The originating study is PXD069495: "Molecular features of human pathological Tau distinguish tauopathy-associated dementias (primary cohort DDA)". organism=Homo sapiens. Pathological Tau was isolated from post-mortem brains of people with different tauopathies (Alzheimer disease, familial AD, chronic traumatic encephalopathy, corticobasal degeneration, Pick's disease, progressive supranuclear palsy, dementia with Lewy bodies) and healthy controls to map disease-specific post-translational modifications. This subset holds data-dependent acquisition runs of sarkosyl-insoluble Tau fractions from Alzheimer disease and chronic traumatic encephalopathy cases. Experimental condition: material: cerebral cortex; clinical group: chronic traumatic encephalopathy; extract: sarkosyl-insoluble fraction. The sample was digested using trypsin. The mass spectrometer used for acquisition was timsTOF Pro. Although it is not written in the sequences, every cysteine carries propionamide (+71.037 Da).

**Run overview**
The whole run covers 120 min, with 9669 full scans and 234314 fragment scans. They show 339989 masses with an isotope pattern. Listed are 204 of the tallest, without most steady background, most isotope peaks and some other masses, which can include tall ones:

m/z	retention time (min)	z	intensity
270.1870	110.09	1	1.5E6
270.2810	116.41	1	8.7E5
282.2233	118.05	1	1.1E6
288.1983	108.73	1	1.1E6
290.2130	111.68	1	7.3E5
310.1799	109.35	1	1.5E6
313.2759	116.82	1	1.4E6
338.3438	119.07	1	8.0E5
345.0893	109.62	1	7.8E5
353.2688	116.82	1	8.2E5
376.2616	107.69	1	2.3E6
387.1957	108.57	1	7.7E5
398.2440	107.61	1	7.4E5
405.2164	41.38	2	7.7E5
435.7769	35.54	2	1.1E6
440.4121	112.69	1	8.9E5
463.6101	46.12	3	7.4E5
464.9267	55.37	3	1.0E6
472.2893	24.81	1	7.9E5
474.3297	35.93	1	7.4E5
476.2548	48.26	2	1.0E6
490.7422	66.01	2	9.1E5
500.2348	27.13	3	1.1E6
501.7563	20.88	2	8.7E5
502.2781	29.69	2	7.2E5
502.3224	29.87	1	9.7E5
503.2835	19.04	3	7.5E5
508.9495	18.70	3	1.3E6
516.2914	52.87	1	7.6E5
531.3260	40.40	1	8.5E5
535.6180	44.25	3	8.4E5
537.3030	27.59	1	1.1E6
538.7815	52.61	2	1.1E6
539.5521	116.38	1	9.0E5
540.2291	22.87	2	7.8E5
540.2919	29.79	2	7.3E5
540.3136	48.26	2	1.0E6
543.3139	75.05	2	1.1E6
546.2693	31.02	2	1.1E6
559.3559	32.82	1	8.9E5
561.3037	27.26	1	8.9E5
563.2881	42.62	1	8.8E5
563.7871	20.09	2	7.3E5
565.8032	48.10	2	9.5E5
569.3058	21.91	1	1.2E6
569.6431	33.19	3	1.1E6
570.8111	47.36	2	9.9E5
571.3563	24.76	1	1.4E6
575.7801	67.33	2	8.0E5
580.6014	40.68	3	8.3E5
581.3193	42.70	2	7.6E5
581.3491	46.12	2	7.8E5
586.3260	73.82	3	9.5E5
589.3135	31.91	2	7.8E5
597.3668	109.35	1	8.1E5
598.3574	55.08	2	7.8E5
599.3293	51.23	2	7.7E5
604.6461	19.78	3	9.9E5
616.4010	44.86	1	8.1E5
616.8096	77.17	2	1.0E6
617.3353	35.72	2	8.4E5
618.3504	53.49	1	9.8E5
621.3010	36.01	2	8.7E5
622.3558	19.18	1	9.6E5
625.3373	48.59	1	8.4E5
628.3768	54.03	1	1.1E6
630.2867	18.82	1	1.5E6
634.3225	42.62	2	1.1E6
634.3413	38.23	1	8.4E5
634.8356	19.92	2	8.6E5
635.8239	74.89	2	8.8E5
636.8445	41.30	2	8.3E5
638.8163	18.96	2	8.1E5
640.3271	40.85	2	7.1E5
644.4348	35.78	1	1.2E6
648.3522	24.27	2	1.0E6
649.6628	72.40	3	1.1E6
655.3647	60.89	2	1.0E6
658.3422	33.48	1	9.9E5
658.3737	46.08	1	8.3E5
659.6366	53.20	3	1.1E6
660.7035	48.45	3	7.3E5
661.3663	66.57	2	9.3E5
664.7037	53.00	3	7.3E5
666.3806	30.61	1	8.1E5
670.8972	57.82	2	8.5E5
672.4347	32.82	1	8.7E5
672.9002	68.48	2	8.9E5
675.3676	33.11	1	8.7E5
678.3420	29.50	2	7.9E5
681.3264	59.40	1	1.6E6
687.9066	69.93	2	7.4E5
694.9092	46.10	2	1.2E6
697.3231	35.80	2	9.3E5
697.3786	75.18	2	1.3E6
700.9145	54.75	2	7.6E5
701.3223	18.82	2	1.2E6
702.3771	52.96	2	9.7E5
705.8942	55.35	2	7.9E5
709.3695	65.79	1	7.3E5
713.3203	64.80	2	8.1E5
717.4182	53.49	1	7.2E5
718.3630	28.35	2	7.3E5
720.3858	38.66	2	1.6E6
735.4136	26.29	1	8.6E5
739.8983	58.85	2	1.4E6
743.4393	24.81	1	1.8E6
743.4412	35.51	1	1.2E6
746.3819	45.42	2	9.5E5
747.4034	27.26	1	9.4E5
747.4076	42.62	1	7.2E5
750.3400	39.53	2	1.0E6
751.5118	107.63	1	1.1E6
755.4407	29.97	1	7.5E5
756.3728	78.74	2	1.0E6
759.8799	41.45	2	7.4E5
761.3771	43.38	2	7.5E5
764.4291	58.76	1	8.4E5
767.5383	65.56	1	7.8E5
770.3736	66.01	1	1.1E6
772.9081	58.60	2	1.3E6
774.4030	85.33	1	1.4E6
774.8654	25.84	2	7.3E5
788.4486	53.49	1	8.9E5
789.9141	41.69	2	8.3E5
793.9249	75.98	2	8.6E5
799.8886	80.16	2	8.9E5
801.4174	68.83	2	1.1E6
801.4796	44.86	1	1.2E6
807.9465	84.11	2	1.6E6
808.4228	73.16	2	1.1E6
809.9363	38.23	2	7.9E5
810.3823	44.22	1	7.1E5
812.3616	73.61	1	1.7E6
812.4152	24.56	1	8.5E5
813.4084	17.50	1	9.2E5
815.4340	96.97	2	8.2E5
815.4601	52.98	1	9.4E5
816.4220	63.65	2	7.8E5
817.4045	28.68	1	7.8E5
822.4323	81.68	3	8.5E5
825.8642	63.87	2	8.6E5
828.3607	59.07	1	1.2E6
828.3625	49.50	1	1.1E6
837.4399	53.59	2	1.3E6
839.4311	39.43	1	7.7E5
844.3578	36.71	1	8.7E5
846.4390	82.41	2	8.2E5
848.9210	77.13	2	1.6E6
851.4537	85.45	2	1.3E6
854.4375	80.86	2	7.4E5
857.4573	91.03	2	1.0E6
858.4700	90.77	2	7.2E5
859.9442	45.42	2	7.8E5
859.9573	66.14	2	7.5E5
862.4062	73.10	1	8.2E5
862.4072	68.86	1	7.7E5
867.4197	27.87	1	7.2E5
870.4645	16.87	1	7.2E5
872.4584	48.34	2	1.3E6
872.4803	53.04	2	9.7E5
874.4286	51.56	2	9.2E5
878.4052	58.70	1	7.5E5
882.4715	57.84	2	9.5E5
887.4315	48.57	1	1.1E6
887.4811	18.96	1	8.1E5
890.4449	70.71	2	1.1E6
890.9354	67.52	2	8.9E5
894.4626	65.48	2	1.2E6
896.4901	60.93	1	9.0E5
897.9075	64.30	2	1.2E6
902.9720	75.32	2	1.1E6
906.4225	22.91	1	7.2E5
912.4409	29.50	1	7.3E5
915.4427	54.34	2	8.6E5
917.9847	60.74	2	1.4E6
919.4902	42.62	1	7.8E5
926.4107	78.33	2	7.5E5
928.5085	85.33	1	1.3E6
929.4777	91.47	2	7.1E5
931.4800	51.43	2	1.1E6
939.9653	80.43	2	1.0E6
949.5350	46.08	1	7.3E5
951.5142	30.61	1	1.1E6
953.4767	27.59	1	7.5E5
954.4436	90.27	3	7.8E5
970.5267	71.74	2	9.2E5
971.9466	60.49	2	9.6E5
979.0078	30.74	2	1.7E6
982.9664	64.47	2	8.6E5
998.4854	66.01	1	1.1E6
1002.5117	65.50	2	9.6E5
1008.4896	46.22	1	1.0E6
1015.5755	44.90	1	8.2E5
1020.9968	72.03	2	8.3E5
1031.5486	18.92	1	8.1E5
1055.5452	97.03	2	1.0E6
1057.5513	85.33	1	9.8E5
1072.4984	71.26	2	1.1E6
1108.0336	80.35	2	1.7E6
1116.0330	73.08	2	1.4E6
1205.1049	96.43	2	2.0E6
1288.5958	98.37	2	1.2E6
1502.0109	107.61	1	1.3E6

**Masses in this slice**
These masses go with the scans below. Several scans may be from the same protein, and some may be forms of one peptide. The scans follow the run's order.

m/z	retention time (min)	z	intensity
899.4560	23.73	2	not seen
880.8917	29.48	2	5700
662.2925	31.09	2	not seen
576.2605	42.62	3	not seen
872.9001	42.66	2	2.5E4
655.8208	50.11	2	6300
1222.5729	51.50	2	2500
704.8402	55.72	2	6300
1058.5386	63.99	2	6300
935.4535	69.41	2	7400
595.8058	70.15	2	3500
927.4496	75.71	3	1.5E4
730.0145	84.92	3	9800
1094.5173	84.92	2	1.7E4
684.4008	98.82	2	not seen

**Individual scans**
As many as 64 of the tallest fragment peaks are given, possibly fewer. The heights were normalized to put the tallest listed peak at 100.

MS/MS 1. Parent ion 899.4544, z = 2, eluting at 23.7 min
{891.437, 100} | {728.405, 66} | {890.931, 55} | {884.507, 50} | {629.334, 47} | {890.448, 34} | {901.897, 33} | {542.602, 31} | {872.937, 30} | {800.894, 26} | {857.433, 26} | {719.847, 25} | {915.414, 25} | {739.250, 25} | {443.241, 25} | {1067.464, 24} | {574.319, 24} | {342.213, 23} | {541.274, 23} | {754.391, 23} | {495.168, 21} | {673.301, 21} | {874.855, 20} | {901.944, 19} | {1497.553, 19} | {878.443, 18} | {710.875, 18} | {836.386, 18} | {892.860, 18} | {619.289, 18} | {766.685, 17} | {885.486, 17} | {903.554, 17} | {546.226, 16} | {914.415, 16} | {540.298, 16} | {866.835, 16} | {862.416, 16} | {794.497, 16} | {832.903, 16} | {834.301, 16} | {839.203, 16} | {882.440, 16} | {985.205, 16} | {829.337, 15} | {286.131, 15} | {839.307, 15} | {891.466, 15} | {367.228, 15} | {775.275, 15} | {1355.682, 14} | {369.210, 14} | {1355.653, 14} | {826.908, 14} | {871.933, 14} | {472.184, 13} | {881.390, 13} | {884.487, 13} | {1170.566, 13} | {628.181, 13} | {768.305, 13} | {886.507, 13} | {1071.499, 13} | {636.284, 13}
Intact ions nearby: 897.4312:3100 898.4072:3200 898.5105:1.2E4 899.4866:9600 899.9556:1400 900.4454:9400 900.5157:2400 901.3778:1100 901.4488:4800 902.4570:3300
Proposed peptide: KAWGNNQDGVVASQPAR - 90%
Protein: Synaptosomal-associated protein 25 (SNAP25, P60880)
Assigned peaks: parent-NH3²⁺ isotope 891.44; y7 728.41; parent-NH3²⁺ 890.93; y6 629.33; parent-H2O²⁺ 890.45; b14-NH3²⁺ 719.85; b4 443.24; y5-NH3 541.27; b8 914.42; y5-H2O 540.30; y13 1355.65; y16-NH3²⁺ 826.91; y9 884.49

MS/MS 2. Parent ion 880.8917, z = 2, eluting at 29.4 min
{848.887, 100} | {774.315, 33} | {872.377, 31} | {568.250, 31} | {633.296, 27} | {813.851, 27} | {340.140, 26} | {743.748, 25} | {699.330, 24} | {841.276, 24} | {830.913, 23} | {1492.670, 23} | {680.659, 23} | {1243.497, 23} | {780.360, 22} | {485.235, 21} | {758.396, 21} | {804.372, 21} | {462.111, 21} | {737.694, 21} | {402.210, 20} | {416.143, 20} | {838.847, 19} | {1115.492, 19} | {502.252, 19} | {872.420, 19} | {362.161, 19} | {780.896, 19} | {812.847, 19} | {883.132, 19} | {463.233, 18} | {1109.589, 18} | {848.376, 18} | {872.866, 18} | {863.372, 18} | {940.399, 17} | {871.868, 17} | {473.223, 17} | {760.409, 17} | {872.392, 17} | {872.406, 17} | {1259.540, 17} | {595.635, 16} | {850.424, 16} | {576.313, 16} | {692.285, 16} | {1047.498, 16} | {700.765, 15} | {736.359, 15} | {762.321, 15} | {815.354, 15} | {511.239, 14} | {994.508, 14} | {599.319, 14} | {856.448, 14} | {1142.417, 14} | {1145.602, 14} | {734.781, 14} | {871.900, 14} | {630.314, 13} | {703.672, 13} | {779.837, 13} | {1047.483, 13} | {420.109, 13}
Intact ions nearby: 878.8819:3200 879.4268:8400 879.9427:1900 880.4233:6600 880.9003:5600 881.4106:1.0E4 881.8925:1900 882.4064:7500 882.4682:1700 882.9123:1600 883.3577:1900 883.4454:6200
Proposed peptide: HMALDM[Oxidation]GNEIDTQNR - 90%
Protein: Synaptosomal-associated protein 25 (SNAP25, P60880)
Assigned peaks: parent-CH4SO²⁺ 848.89; parent-NH3²⁺ 872.38; b5 568.25; y5 633.30; b3 340.14; y13 1492.67; b11 1243.50; parent-H2O²⁺ 871.87

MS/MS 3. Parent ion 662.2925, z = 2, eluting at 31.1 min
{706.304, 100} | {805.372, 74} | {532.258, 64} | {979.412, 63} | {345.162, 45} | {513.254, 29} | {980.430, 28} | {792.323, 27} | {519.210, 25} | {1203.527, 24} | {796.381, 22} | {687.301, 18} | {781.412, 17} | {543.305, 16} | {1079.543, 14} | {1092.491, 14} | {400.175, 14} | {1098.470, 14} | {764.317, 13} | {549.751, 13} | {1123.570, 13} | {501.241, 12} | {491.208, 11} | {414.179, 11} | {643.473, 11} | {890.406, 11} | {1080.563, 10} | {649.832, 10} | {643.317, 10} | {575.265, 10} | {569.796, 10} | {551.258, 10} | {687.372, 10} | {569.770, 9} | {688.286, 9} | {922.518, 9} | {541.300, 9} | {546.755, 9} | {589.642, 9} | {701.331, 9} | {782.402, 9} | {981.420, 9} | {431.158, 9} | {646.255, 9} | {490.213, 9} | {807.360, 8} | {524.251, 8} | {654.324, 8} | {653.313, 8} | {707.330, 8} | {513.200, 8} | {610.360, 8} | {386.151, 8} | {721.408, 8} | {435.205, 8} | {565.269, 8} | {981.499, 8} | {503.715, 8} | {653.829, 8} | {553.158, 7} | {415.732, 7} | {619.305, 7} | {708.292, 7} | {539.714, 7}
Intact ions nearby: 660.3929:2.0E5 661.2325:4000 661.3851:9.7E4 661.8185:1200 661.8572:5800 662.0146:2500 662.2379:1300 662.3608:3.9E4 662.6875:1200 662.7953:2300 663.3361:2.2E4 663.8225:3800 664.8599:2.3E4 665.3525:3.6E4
Proposed peptide: CGLCVCPCNK - 99%
Protein: Synaptosomal-associated protein 25 (SNAP25, P60880)
Assigned peaks: y5 706.30; y6 805.37; y4 532.26; y7 979.41; b3 345.16; b6 792.32; b4 519.21; y8 1092.49; y9²⁺ 575.27; y8²⁺ 546.76; y7²⁺ 490.21; int. PCN 386.15; y3 435.21

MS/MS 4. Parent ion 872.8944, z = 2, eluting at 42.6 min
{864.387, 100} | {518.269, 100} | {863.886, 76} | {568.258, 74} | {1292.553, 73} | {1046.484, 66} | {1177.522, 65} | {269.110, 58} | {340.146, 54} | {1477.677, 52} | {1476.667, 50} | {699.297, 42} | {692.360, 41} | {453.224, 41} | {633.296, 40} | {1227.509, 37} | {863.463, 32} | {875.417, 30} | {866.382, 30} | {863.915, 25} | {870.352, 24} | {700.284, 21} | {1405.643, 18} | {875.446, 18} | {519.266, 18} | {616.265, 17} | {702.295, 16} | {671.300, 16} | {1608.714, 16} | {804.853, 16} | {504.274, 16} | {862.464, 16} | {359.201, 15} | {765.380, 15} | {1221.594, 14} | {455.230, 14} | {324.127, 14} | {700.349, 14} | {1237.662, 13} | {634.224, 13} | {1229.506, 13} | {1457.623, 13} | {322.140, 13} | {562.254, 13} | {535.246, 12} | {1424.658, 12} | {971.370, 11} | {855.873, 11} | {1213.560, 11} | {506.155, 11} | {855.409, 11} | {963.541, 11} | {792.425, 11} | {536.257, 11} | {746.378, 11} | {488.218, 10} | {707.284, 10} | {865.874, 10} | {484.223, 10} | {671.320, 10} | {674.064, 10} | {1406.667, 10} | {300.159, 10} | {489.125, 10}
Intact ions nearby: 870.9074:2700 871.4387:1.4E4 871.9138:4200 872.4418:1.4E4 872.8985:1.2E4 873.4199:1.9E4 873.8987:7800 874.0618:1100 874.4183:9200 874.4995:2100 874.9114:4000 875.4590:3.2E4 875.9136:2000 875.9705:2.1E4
Compared with scan 2, the neutral mass is about 15.99 Da lighter. The peaks in common include scan 2's b3, b5 and y5. Shifted by that mass: scan 2's b11 to 1227.51, y13 to 1476.67.
Proposed peptide: HMALDMGNEIDTQNR - 99%
Protein: Synaptosomal-associated protein 25 (SNAP25, P60880)
Assigned peaks: parent-NH3²⁺ 864.39; y4 518.27; parent-H2O²⁺ 863.89; b5 568.26; y11 1292.55; y9 1046.48; y10 1177.52; b2 269.11; b3 340.15; y13 isotope 1477.68; y13 1476.67; b6 699.30; b4 453.22; y5 633.30; b11 1227.51; y7 875.42; b8 870.35; y12 1405.64; y5-NH3 616.27; a6 671.30; y6 746.38
Probably co-isolated: M[Oxidation]DENEFVAVTSTNAAK, charge 2, m/z 871.90; its peaks: y5 504.27; b4 506.16; y7 692.36; y9 862.46

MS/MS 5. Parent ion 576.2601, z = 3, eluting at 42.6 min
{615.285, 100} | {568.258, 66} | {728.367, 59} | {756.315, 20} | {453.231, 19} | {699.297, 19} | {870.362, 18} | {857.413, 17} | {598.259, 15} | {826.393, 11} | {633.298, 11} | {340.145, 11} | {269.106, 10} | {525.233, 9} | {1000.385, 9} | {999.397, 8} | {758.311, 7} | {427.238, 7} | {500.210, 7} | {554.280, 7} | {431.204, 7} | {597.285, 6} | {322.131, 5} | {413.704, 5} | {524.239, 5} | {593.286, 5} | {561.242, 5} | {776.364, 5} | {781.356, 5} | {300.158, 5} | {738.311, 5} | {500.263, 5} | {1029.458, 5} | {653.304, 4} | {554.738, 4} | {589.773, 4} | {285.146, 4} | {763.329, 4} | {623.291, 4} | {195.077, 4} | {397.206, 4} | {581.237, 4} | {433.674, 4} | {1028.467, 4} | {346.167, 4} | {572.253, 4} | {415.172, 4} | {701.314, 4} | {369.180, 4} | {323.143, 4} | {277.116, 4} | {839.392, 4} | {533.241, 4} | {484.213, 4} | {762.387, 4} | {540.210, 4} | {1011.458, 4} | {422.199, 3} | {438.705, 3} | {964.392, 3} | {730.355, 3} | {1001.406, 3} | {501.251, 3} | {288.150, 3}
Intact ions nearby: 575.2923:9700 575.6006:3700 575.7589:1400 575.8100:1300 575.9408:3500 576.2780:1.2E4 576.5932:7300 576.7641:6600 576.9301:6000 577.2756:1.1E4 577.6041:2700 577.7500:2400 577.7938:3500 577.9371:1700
Relative to scan 4, the neutral mass is about 18.02 Da lighter. Shared peaks include that scan's b2, b3, b4, b5, b6 and b8. Shifted by that mass: that scan's y4 to 500.26, y5 to 615.29, y6 to 728.37, y7 to 857.41, y9 to 1028.47.
Proposed peptide: HMALDMGNEIDT[Dehydrated]QNR - 70%; or HMALDMGNEID[Dehydrated]TQNR - 15%; or another sequence or form - 15%
Localization is not certain.
Protein: Synaptosomal-associated protein 25 (SNAP25, P60880)
Assigned peaks for the first candidate: y5 615.29; b5 568.26; y6 728.37; b7 756.32; b4 453.23; b6 699.30; b8 870.36; y7 857.41; y5-NH3 598.26; b3 340.15; b2 269.11; b9 999.40; b9²⁺ 500.21; y5-H2O 597.29; b3-H2O 322.13; int. ALD 300.16; b7-H2O 738.31; y4 500.26; y9 1028.47; y7-H2O 839.39; y9-NH3 1011.46

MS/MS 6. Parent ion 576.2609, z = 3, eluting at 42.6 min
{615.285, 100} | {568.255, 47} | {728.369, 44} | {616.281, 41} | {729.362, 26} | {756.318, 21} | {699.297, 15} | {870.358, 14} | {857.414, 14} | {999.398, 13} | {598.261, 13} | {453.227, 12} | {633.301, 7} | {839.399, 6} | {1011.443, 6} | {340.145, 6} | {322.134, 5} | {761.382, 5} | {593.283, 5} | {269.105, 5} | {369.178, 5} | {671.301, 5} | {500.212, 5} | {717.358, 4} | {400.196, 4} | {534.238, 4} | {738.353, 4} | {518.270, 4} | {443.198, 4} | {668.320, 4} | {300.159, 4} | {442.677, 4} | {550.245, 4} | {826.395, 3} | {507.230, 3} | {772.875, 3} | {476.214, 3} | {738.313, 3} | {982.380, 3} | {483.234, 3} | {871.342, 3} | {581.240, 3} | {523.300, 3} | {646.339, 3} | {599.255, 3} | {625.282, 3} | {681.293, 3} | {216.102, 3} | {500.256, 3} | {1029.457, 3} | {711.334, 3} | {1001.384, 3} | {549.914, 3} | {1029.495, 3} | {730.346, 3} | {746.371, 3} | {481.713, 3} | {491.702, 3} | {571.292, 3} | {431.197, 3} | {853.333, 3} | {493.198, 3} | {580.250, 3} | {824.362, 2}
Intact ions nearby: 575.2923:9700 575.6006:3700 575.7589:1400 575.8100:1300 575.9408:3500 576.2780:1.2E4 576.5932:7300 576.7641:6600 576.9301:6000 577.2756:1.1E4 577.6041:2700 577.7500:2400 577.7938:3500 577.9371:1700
Relative to scan 4, the neutral mass is about 18.01 Da lighter. Recurring here: that scan's b2, b3, b4, b5, b6 and b8. Moved by the same mass: that scan's y4 to 500.26, y5 to 615.29, y6 to 728.37, y7 to 857.41.
Proposed peptide: HMALDMGNEIDT[Dehydrated]QNR - 55%; or HMALDMGNEID[Dehydrated]TQNR - 30%
Localization is not certain.
Protein: Synaptosomal-associated protein 25 (SNAP25, P60880)
Assigned peaks for the first candidate: y5 615.29; b5 568.26; y6 728.37; b7 756.32; b6 699.30; b8 870.36; y7 857.41; b9 999.40; y5-NH3 598.26; b4 453.23; y7-H2O 839.40; y9-NH3 1011.44; b3 340.15; b3-H2O 322.13; b2 269.11; a6 671.30; b9²⁺ 500.21; y3-NH3 400.20; b5-H2O 550.25; b7-H2O 738.31; b9-NH3 982.38; y4-NH3 483.23; b6-H2O 681.29; y4 500.26; y6-NH3 711.33; int. MALD 431.20; b8-NH3 853.33; y10²⁺ 580.25

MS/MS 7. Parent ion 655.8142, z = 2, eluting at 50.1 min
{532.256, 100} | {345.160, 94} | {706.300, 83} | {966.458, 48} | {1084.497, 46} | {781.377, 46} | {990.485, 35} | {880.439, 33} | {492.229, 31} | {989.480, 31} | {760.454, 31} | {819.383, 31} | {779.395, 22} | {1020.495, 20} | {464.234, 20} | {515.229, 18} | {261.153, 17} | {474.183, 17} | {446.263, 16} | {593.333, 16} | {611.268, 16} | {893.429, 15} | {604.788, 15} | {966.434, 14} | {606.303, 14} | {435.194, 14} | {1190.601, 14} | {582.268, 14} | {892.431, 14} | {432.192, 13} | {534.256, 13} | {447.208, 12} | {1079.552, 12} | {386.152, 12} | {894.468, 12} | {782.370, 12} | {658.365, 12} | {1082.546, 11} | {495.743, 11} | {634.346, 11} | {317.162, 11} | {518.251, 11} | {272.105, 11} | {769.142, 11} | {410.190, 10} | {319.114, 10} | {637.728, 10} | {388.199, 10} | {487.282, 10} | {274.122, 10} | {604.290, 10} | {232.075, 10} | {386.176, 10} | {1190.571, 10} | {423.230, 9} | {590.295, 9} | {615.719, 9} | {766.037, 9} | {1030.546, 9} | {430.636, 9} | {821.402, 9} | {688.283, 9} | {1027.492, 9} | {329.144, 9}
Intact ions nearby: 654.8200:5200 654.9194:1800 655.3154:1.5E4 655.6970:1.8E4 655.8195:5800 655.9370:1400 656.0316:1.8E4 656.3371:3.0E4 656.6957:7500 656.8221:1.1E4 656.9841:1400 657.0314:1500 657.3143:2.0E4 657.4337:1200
Proposed peptide: CGLFICPCNK - 99%
Protein: a variant or close relative of Synaptosomal-associated protein 25 (SNAP25, P60880)
Assigned peaks: y4 532.26; b3 345.16; y5 706.30; y7 966.46; b4 492.23; y6 819.38; a4 464.23; y4-NH3 515.23; y2 261.15; y3 435.19; y8 1079.55; int. PCN 386.15; a3 317.16; y6²⁺ 410.19; b2 232.08

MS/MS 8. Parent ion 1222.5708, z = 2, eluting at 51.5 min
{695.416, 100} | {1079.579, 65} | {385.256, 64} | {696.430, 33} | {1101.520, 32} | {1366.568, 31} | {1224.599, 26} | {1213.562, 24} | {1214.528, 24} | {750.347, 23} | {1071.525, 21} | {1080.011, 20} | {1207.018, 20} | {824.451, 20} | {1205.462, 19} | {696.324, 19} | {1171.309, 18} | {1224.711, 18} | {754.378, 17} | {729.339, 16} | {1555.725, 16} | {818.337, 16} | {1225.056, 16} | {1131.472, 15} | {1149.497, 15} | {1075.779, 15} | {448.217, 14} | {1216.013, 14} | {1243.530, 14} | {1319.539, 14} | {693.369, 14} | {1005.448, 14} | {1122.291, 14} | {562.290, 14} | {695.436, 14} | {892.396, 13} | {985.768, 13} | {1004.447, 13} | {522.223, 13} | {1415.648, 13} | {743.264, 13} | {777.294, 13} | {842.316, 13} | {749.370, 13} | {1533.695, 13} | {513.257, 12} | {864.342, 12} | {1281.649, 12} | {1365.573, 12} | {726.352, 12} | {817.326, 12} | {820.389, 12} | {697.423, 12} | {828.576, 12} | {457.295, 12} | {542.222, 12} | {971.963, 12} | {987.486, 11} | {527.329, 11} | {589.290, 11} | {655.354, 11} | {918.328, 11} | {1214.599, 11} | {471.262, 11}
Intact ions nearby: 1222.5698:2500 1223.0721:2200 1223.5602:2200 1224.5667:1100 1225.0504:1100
Proposed peptide: ASETLSGTGSEEDTPASEPAAALPR - 90%
Protein: Tau-tubulin kinase 1 (TTBK1, Q5TCY1)
Assigned peaks: y7 695.42; y11 1079.58; y3 385.26; parent-H2O²⁺ 1213.56; y8 824.45; b8-H2O 729.34; b12-H2O 1131.47; b12 1149.50; b14 1365.57; y20²⁺ 971.96; y5 527.33; b6 589.29

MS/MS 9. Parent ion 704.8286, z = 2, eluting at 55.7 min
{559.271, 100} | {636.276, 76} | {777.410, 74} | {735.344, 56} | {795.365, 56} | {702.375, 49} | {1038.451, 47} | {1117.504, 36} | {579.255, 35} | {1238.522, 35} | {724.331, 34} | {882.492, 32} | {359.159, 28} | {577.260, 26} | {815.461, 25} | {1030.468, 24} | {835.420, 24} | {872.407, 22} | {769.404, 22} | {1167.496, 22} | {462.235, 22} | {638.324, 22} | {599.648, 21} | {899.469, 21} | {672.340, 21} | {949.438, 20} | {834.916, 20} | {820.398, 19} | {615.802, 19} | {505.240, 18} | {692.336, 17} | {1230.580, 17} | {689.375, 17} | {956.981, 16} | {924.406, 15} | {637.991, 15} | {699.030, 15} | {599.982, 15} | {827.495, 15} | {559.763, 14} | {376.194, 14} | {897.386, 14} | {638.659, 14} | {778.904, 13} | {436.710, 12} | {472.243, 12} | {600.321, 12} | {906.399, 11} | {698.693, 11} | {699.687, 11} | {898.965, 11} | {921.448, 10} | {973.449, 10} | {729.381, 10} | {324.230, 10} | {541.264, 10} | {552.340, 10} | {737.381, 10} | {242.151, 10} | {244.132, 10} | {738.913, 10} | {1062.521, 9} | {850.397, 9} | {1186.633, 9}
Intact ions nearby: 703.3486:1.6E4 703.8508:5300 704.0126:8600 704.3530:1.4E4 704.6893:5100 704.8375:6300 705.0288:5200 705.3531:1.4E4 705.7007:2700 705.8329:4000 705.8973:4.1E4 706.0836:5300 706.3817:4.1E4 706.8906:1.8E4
Proposed peptide: GIAENEAFDWEK - 99%
Protein: Tau-tubulin kinase 1 (TTBK1, Q5TCY1)
Assigned peaks: y6 795.37; y8 1038.45; y10 1238.52; y5 724.33; y4 577.26; y9 1167.50; y3 462.24; y7 924.41; y7-H2O 906.40; b3 242.15
Probably co-isolated: SLDKDPLLLSGTHVMEGSGR, charge 3, m/z 704.70; its peaks: y4 376.19; y5 505.24; b5 559.27; y6 636.28; y7 735.34; b7 769.40; y8 872.41; b8 882.49; y9 973.45; y10 1030.47; y11 1117.50; y12 1230.58

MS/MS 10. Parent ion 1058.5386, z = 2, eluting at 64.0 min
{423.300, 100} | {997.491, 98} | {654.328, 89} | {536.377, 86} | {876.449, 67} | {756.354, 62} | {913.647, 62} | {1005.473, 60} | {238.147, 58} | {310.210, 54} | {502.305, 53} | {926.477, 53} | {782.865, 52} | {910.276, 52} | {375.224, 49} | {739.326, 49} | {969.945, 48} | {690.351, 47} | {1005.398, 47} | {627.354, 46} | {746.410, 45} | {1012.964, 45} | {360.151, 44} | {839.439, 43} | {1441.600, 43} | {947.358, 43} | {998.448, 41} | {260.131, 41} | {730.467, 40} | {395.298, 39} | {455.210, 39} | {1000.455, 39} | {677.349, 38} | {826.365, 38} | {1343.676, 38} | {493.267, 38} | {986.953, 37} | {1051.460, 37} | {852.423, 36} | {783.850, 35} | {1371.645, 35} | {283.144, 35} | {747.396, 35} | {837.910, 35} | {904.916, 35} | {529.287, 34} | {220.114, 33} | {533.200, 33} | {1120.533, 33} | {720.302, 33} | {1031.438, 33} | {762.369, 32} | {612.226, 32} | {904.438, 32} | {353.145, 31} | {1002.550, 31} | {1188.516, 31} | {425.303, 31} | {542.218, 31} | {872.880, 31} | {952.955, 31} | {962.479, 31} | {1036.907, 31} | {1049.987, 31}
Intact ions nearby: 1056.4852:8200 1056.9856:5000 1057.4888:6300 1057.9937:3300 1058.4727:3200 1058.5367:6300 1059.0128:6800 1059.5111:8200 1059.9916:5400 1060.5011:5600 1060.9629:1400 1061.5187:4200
Proposed peptide: IPVLLSEEDTGSEPSGSLSAK - 90%
Protein: Tau-tubulin kinase 1 (TTBK1, Q5TCY1)
Assigned peaks: b4 423.30; b5 536.38; b3 310.21; y8 746.41; a4 395.30; y12 1120.53; y10 962.48

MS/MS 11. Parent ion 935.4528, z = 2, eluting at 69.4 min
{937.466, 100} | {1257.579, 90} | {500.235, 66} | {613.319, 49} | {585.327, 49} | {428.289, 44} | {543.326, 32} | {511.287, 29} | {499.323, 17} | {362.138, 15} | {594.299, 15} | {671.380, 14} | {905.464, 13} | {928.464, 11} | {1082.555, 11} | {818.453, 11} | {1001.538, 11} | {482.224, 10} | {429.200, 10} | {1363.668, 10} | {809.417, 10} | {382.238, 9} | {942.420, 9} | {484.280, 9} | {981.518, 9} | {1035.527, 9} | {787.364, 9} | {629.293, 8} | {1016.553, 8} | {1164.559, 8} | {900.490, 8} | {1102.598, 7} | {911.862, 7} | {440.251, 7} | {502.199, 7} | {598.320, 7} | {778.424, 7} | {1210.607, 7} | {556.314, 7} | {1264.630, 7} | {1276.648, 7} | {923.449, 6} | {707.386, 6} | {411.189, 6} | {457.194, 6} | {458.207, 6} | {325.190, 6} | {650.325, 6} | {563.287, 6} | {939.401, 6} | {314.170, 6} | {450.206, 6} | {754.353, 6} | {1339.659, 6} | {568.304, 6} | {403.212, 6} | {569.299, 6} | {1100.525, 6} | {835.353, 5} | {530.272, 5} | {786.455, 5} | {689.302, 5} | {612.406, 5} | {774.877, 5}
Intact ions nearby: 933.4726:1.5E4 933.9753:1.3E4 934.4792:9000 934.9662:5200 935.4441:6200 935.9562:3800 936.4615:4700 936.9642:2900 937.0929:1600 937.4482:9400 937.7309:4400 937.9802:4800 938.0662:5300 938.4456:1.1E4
Proposed peptide: M[Oxidation]DVSASVEQEALSNAFR - 85%; or another sequence or form - 15%
Protein: Tau-tubulin kinase 1 (TTBK1, Q5TCY1)
Assigned peaks: b3 362.14; y5 594.30; y9 1035.53; y10 1164.56; b5-H2O 502.20; y7 778.42; y6 707.39; b8 835.35

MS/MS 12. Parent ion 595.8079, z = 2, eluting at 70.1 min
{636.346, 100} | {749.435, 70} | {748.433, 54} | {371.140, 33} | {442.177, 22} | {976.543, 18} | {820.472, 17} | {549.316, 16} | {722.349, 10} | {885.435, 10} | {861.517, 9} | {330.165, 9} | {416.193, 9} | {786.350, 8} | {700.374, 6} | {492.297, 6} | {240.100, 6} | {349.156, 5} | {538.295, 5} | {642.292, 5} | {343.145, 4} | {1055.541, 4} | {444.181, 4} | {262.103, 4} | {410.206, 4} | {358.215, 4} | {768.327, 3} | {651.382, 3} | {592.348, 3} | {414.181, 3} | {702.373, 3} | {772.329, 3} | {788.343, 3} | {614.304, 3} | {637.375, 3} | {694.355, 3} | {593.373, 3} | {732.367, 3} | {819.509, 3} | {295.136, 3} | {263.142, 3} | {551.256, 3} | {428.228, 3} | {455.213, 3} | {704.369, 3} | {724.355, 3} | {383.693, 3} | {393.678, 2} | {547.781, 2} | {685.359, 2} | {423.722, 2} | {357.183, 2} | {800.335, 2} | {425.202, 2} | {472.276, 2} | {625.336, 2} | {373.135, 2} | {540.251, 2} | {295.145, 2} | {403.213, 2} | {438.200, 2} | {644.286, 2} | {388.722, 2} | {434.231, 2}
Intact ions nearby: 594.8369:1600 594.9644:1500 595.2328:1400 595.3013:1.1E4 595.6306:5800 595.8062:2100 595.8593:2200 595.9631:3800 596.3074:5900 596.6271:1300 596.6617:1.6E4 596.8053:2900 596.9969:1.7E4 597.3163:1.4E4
Proposed peptide: [Glu->pyro-Glu]-EQMAISGGFIR - 75%; or another sequence or form - 25%
Protein: Synaptosomal-associated protein 25 (SNAP25, P60880), if the peptide is right
Assigned peaks: y6 636.35; y7 749.44; b3 371.14; b4 442.18; y8 820.47; y5 549.32; y4 492.30; b2 240.10; b6 642.29; a3 343.15; a4 414.18

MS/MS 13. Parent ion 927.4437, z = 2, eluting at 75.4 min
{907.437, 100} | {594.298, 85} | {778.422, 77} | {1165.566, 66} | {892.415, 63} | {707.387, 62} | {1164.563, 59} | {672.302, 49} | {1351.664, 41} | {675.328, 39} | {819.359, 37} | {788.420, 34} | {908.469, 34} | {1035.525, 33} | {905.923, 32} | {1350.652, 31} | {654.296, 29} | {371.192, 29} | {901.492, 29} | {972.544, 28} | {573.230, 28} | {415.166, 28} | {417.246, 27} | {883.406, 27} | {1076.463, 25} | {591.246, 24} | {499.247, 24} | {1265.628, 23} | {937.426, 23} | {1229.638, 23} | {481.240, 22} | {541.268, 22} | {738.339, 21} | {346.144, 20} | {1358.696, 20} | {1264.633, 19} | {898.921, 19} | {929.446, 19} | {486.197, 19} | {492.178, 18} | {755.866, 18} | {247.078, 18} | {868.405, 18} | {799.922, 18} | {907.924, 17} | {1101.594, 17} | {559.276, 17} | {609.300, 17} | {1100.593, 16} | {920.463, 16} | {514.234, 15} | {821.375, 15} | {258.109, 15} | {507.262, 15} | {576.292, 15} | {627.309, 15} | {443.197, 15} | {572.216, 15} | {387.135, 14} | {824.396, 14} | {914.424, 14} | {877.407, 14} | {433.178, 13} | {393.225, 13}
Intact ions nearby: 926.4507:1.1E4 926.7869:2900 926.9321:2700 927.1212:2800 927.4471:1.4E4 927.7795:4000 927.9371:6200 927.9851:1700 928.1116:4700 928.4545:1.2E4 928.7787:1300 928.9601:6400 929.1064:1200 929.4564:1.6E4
Against scan 11, this peptide measures about 16.02 Da lighter. The peaks in common include scan 11's y5, y6, y7, y9 and y10.
Proposed peptide: MDVSASVEQEALSNAFR - 99%
Protein: Tau-tubulin kinase 1 (TTBK1, Q5TCY1)
Assigned peaks: y5 594.30; y7 778.42; y10 isotope 1165.57; y6 707.39; y10 1164.56; b7-H2O 672.30; y12 isotope 1351.66; b8 819.36; y9 1035.53; y12 1350.65; b6-H2O 573.23; b4-H2O 415.17; b10 1076.46; b6 591.25; b3 346.14; b5-H2O 486.20; b2 247.08; y4 507.26; y5-H2O 576.29; b4 433.18; y3 393.23

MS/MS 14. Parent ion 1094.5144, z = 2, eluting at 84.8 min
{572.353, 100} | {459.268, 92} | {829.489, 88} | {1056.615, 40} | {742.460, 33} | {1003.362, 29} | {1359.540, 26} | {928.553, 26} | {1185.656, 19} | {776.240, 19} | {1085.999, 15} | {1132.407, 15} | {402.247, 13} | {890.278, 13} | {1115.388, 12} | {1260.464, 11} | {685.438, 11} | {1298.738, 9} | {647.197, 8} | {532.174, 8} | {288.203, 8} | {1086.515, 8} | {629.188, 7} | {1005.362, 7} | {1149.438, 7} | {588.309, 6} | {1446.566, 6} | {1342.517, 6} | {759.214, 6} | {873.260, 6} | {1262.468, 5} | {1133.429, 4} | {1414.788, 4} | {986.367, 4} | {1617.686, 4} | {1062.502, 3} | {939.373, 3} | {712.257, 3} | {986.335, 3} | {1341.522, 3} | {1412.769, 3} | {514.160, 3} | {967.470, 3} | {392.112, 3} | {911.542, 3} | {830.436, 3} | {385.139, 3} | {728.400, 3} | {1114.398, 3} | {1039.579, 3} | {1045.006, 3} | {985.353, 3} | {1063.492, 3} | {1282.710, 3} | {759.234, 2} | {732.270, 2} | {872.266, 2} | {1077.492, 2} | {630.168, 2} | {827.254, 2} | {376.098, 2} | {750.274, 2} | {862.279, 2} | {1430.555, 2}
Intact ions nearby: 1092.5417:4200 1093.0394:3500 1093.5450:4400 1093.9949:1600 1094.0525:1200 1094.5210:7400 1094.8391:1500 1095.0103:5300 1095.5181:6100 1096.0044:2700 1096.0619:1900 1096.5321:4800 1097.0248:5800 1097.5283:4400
Proposed peptide: [Formyl]-ENEMDENLEQVSGIIGNLR - 60%; or another sequence or form - 40%
Protein: Synaptosomal-associated protein 25 (SNAP25, P60880), if the peptide is right
Assigned peaks: y5 572.35; y4 459.27; y8 829.49; y10 1056.62; y7 742.46; b8 1003.36; b11 1359.54; y9 928.55; y11 1185.66; b6 776.24; parent-NH3²⁺ 1086.00; b9 1132.41; y3 402.25; b7 890.28; b9-NH3 1115.39; b10 1260.46; y6 685.44; y12 1298.74; b5 647.20; b4 532.17; y2 288.20; b5-H2O 629.19; b12 1446.57; b11-NH3 1342.52; b6-NH3 759.21; b7-NH3 873.26; b8-NH3 986.34; b11-H2O 1341.52; y13 1412.77; b4-H2O 514.16; y9-NH3 911.54; b9-H2O 1114.40; y10-NH3 1039.58; b8-H2O 985.35; b7-H2O 872.27; b5-NH3 630.17

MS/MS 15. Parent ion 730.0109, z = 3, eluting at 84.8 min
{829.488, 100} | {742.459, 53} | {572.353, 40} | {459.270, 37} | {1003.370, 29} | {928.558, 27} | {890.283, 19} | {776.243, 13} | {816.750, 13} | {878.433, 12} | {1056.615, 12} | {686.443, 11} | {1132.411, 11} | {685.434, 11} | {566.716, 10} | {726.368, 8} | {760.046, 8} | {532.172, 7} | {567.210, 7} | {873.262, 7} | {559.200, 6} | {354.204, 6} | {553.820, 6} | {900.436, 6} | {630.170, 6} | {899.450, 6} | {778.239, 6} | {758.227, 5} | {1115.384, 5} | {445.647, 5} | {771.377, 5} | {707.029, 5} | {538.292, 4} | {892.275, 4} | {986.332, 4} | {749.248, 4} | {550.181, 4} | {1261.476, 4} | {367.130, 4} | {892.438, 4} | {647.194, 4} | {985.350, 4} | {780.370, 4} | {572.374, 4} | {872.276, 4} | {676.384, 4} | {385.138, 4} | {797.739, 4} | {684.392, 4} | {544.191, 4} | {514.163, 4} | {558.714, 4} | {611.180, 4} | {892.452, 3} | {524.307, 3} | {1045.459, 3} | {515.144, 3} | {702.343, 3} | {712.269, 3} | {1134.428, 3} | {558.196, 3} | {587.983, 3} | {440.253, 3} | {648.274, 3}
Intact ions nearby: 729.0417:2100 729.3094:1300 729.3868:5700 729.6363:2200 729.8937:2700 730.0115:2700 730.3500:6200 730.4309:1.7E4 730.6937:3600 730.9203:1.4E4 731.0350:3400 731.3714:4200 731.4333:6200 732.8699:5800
Proposed peptide: [Formyl]-ENEMDENLEQVSGIIGNLR - 65%; or another sequence or form - 35%
Protein: Synaptosomal-associated protein 25 (SNAP25, P60880), if the peptide is right
Assigned peaks: y8 829.49; y7 742.46; y5 572.35; y4 459.27; b8 1003.37; y9 928.56; b7 890.28; b6 776.24; y10 1056.62; b9 1132.41; y6 685.43; b4 532.17; b7-NH3 873.26; b5-NH3 630.17; b6-H2O 758.23; b9-NH3 1115.38; b8-NH3 986.33; b5 647.19; b8-H2O 985.35; b7-H2O 872.28; b4-H2O 514.16; b4-NH3 515.14

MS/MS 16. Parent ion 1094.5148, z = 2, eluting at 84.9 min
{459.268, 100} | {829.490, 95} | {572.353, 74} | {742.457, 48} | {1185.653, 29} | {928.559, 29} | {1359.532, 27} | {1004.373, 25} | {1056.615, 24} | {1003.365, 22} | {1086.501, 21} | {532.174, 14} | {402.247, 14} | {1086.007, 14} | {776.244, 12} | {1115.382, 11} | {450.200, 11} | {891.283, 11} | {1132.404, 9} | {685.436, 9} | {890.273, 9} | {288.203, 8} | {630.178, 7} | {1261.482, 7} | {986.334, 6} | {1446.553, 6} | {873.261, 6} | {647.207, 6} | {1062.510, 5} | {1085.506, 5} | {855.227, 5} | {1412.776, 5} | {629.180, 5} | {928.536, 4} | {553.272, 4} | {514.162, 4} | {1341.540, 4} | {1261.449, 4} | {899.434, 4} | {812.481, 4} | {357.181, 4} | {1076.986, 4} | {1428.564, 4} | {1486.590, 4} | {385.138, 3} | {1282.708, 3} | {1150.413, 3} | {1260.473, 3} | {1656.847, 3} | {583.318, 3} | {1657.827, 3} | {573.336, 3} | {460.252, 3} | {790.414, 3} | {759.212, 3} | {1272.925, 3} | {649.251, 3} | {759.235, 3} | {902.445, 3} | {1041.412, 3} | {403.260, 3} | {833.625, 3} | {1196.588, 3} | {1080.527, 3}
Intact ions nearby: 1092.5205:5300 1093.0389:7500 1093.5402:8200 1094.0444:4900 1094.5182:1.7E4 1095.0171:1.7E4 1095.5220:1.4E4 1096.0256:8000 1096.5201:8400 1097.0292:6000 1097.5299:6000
Proposed peptide: [Formyl]-ENEMDENLEQVSGIIGNLR - 65%; or another sequence or form - 35%
Protein: Synaptosomal-associated protein 25 (SNAP25, P60880), if the peptide is right
Assigned peaks: y4 459.27; y8 829.49; y5 572.35; y7 742.46; y11 1185.65; y9 928.56; b11 1359.53; b8 isotope 1004.37; y10 1056.62; b8 1003.37; parent-NH3²⁺ isotope 1086.50; b4 532.17; y3 402.25; parent-NH3²⁺ 1086.01; b6 776.24; b9-NH3 1115.38; b9 1132.40; y6 685.44; b7 890.27; y2 288.20; b5-NH3 630.18; b8-NH3 986.33; b12 1446.55; b7-NH3 873.26; b5 647.21; parent-H2O²⁺ 1085.51; y13 1412.78; b5-H2O 629.18; b4-H2O 514.16; b11-H2O 1341.54; b12-H2O 1428.56; b13-NH3 1486.59; b10 1260.47; y15 1656.85; b6-NH3 759.21

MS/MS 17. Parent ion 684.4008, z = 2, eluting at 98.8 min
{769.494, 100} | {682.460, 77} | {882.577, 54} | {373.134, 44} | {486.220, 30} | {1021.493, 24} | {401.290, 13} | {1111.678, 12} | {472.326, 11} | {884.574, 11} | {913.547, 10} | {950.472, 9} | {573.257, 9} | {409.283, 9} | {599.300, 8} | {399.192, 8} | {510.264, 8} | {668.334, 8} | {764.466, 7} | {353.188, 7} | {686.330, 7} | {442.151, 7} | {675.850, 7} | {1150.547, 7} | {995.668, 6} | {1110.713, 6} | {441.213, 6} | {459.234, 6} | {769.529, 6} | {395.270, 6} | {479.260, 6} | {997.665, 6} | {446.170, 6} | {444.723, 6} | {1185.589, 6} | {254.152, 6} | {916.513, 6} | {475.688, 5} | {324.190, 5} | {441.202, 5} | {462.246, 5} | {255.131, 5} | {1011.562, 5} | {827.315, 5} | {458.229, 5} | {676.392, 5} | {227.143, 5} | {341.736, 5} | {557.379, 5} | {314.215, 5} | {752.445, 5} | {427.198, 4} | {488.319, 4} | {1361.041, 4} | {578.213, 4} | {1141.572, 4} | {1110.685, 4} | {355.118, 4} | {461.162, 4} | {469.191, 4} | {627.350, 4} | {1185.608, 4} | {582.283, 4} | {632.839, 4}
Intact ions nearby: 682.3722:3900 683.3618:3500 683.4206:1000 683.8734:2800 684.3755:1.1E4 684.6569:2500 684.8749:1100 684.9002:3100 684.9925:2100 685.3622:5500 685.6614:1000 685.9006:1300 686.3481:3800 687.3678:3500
Proposed peptide: DAADLLSPLALLR - 99%
Protein: Major facilitator superfamily domain-containing protein 10 (MFSD10, Q14728)
Assigned peaks: y7 769.49; y6 682.46; y8 882.58; b4 373.13; b5 486.22; y3 401.29; y4 472.33; b6 599.30; b7-H2O 668.33; b7 686.33; y9 995.67; y6²⁺ 341.74; y10 1110.69; b4-H2O 355.12

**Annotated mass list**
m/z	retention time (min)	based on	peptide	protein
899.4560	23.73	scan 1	KAWGNNQDGVVASQPAR	SNAP25
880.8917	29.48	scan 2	HMALDM[Oxidation]GNEIDTQNR	SNAP25
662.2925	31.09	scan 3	CGLCVCPCNK	SNAP25
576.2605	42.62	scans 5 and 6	HMALDMGNEIDT[Dehydrated]QNR (site uncertain)	SNAP25
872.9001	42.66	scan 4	HMALDMGNEIDTQNR	SNAP25
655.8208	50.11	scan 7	CGLFICPCNK	a variant or close relative of SNAP25
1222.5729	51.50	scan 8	ASETLSGTGSEEDTPASEPAAALPR	TTBK1
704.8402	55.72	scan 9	GIAENEAFDWEK	TTBK1
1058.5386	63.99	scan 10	IPVLLSEEDTGSEPSGSLSAK	TTBK1
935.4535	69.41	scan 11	M[Oxidation]DVSASVEQEALSNAFR	TTBK1
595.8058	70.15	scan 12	[Glu->pyro-Glu]-EQMAISGGFIR (uncertain)	SNAP25, if the peptide is right
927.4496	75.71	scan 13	MDVSASVEQEALSNAFR	TTBK1
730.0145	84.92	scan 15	[Formyl]-ENEMDENLEQVSGIIGNLR (uncertain)	SNAP25, if the peptide is right
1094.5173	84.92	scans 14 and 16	[Formyl]-ENEMDENLEQVSGIIGNLR (uncertain)	SNAP25, if the peptide is right
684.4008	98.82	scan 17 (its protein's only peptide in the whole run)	DAADLLSPLALLR	MFSD10 (rests on one peptide)

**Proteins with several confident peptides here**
- Scans 1, 2, 3, 4, 5, 6 and 7: 4 peptides of Synaptosomal-associated protein 25 (SNAP25, P60880) or of its close relatives. Scans 12, 14, 15 and 16 may belong here too.
- Scans 8, 9, 10, 11 and 13: 4 peptides of Tau-tubulin kinase 1 (TTBK1, Q5TCY1). These scans cover residues 301-312, 512-528, 1056-1076 and 1120-1144 of its 1321 residues.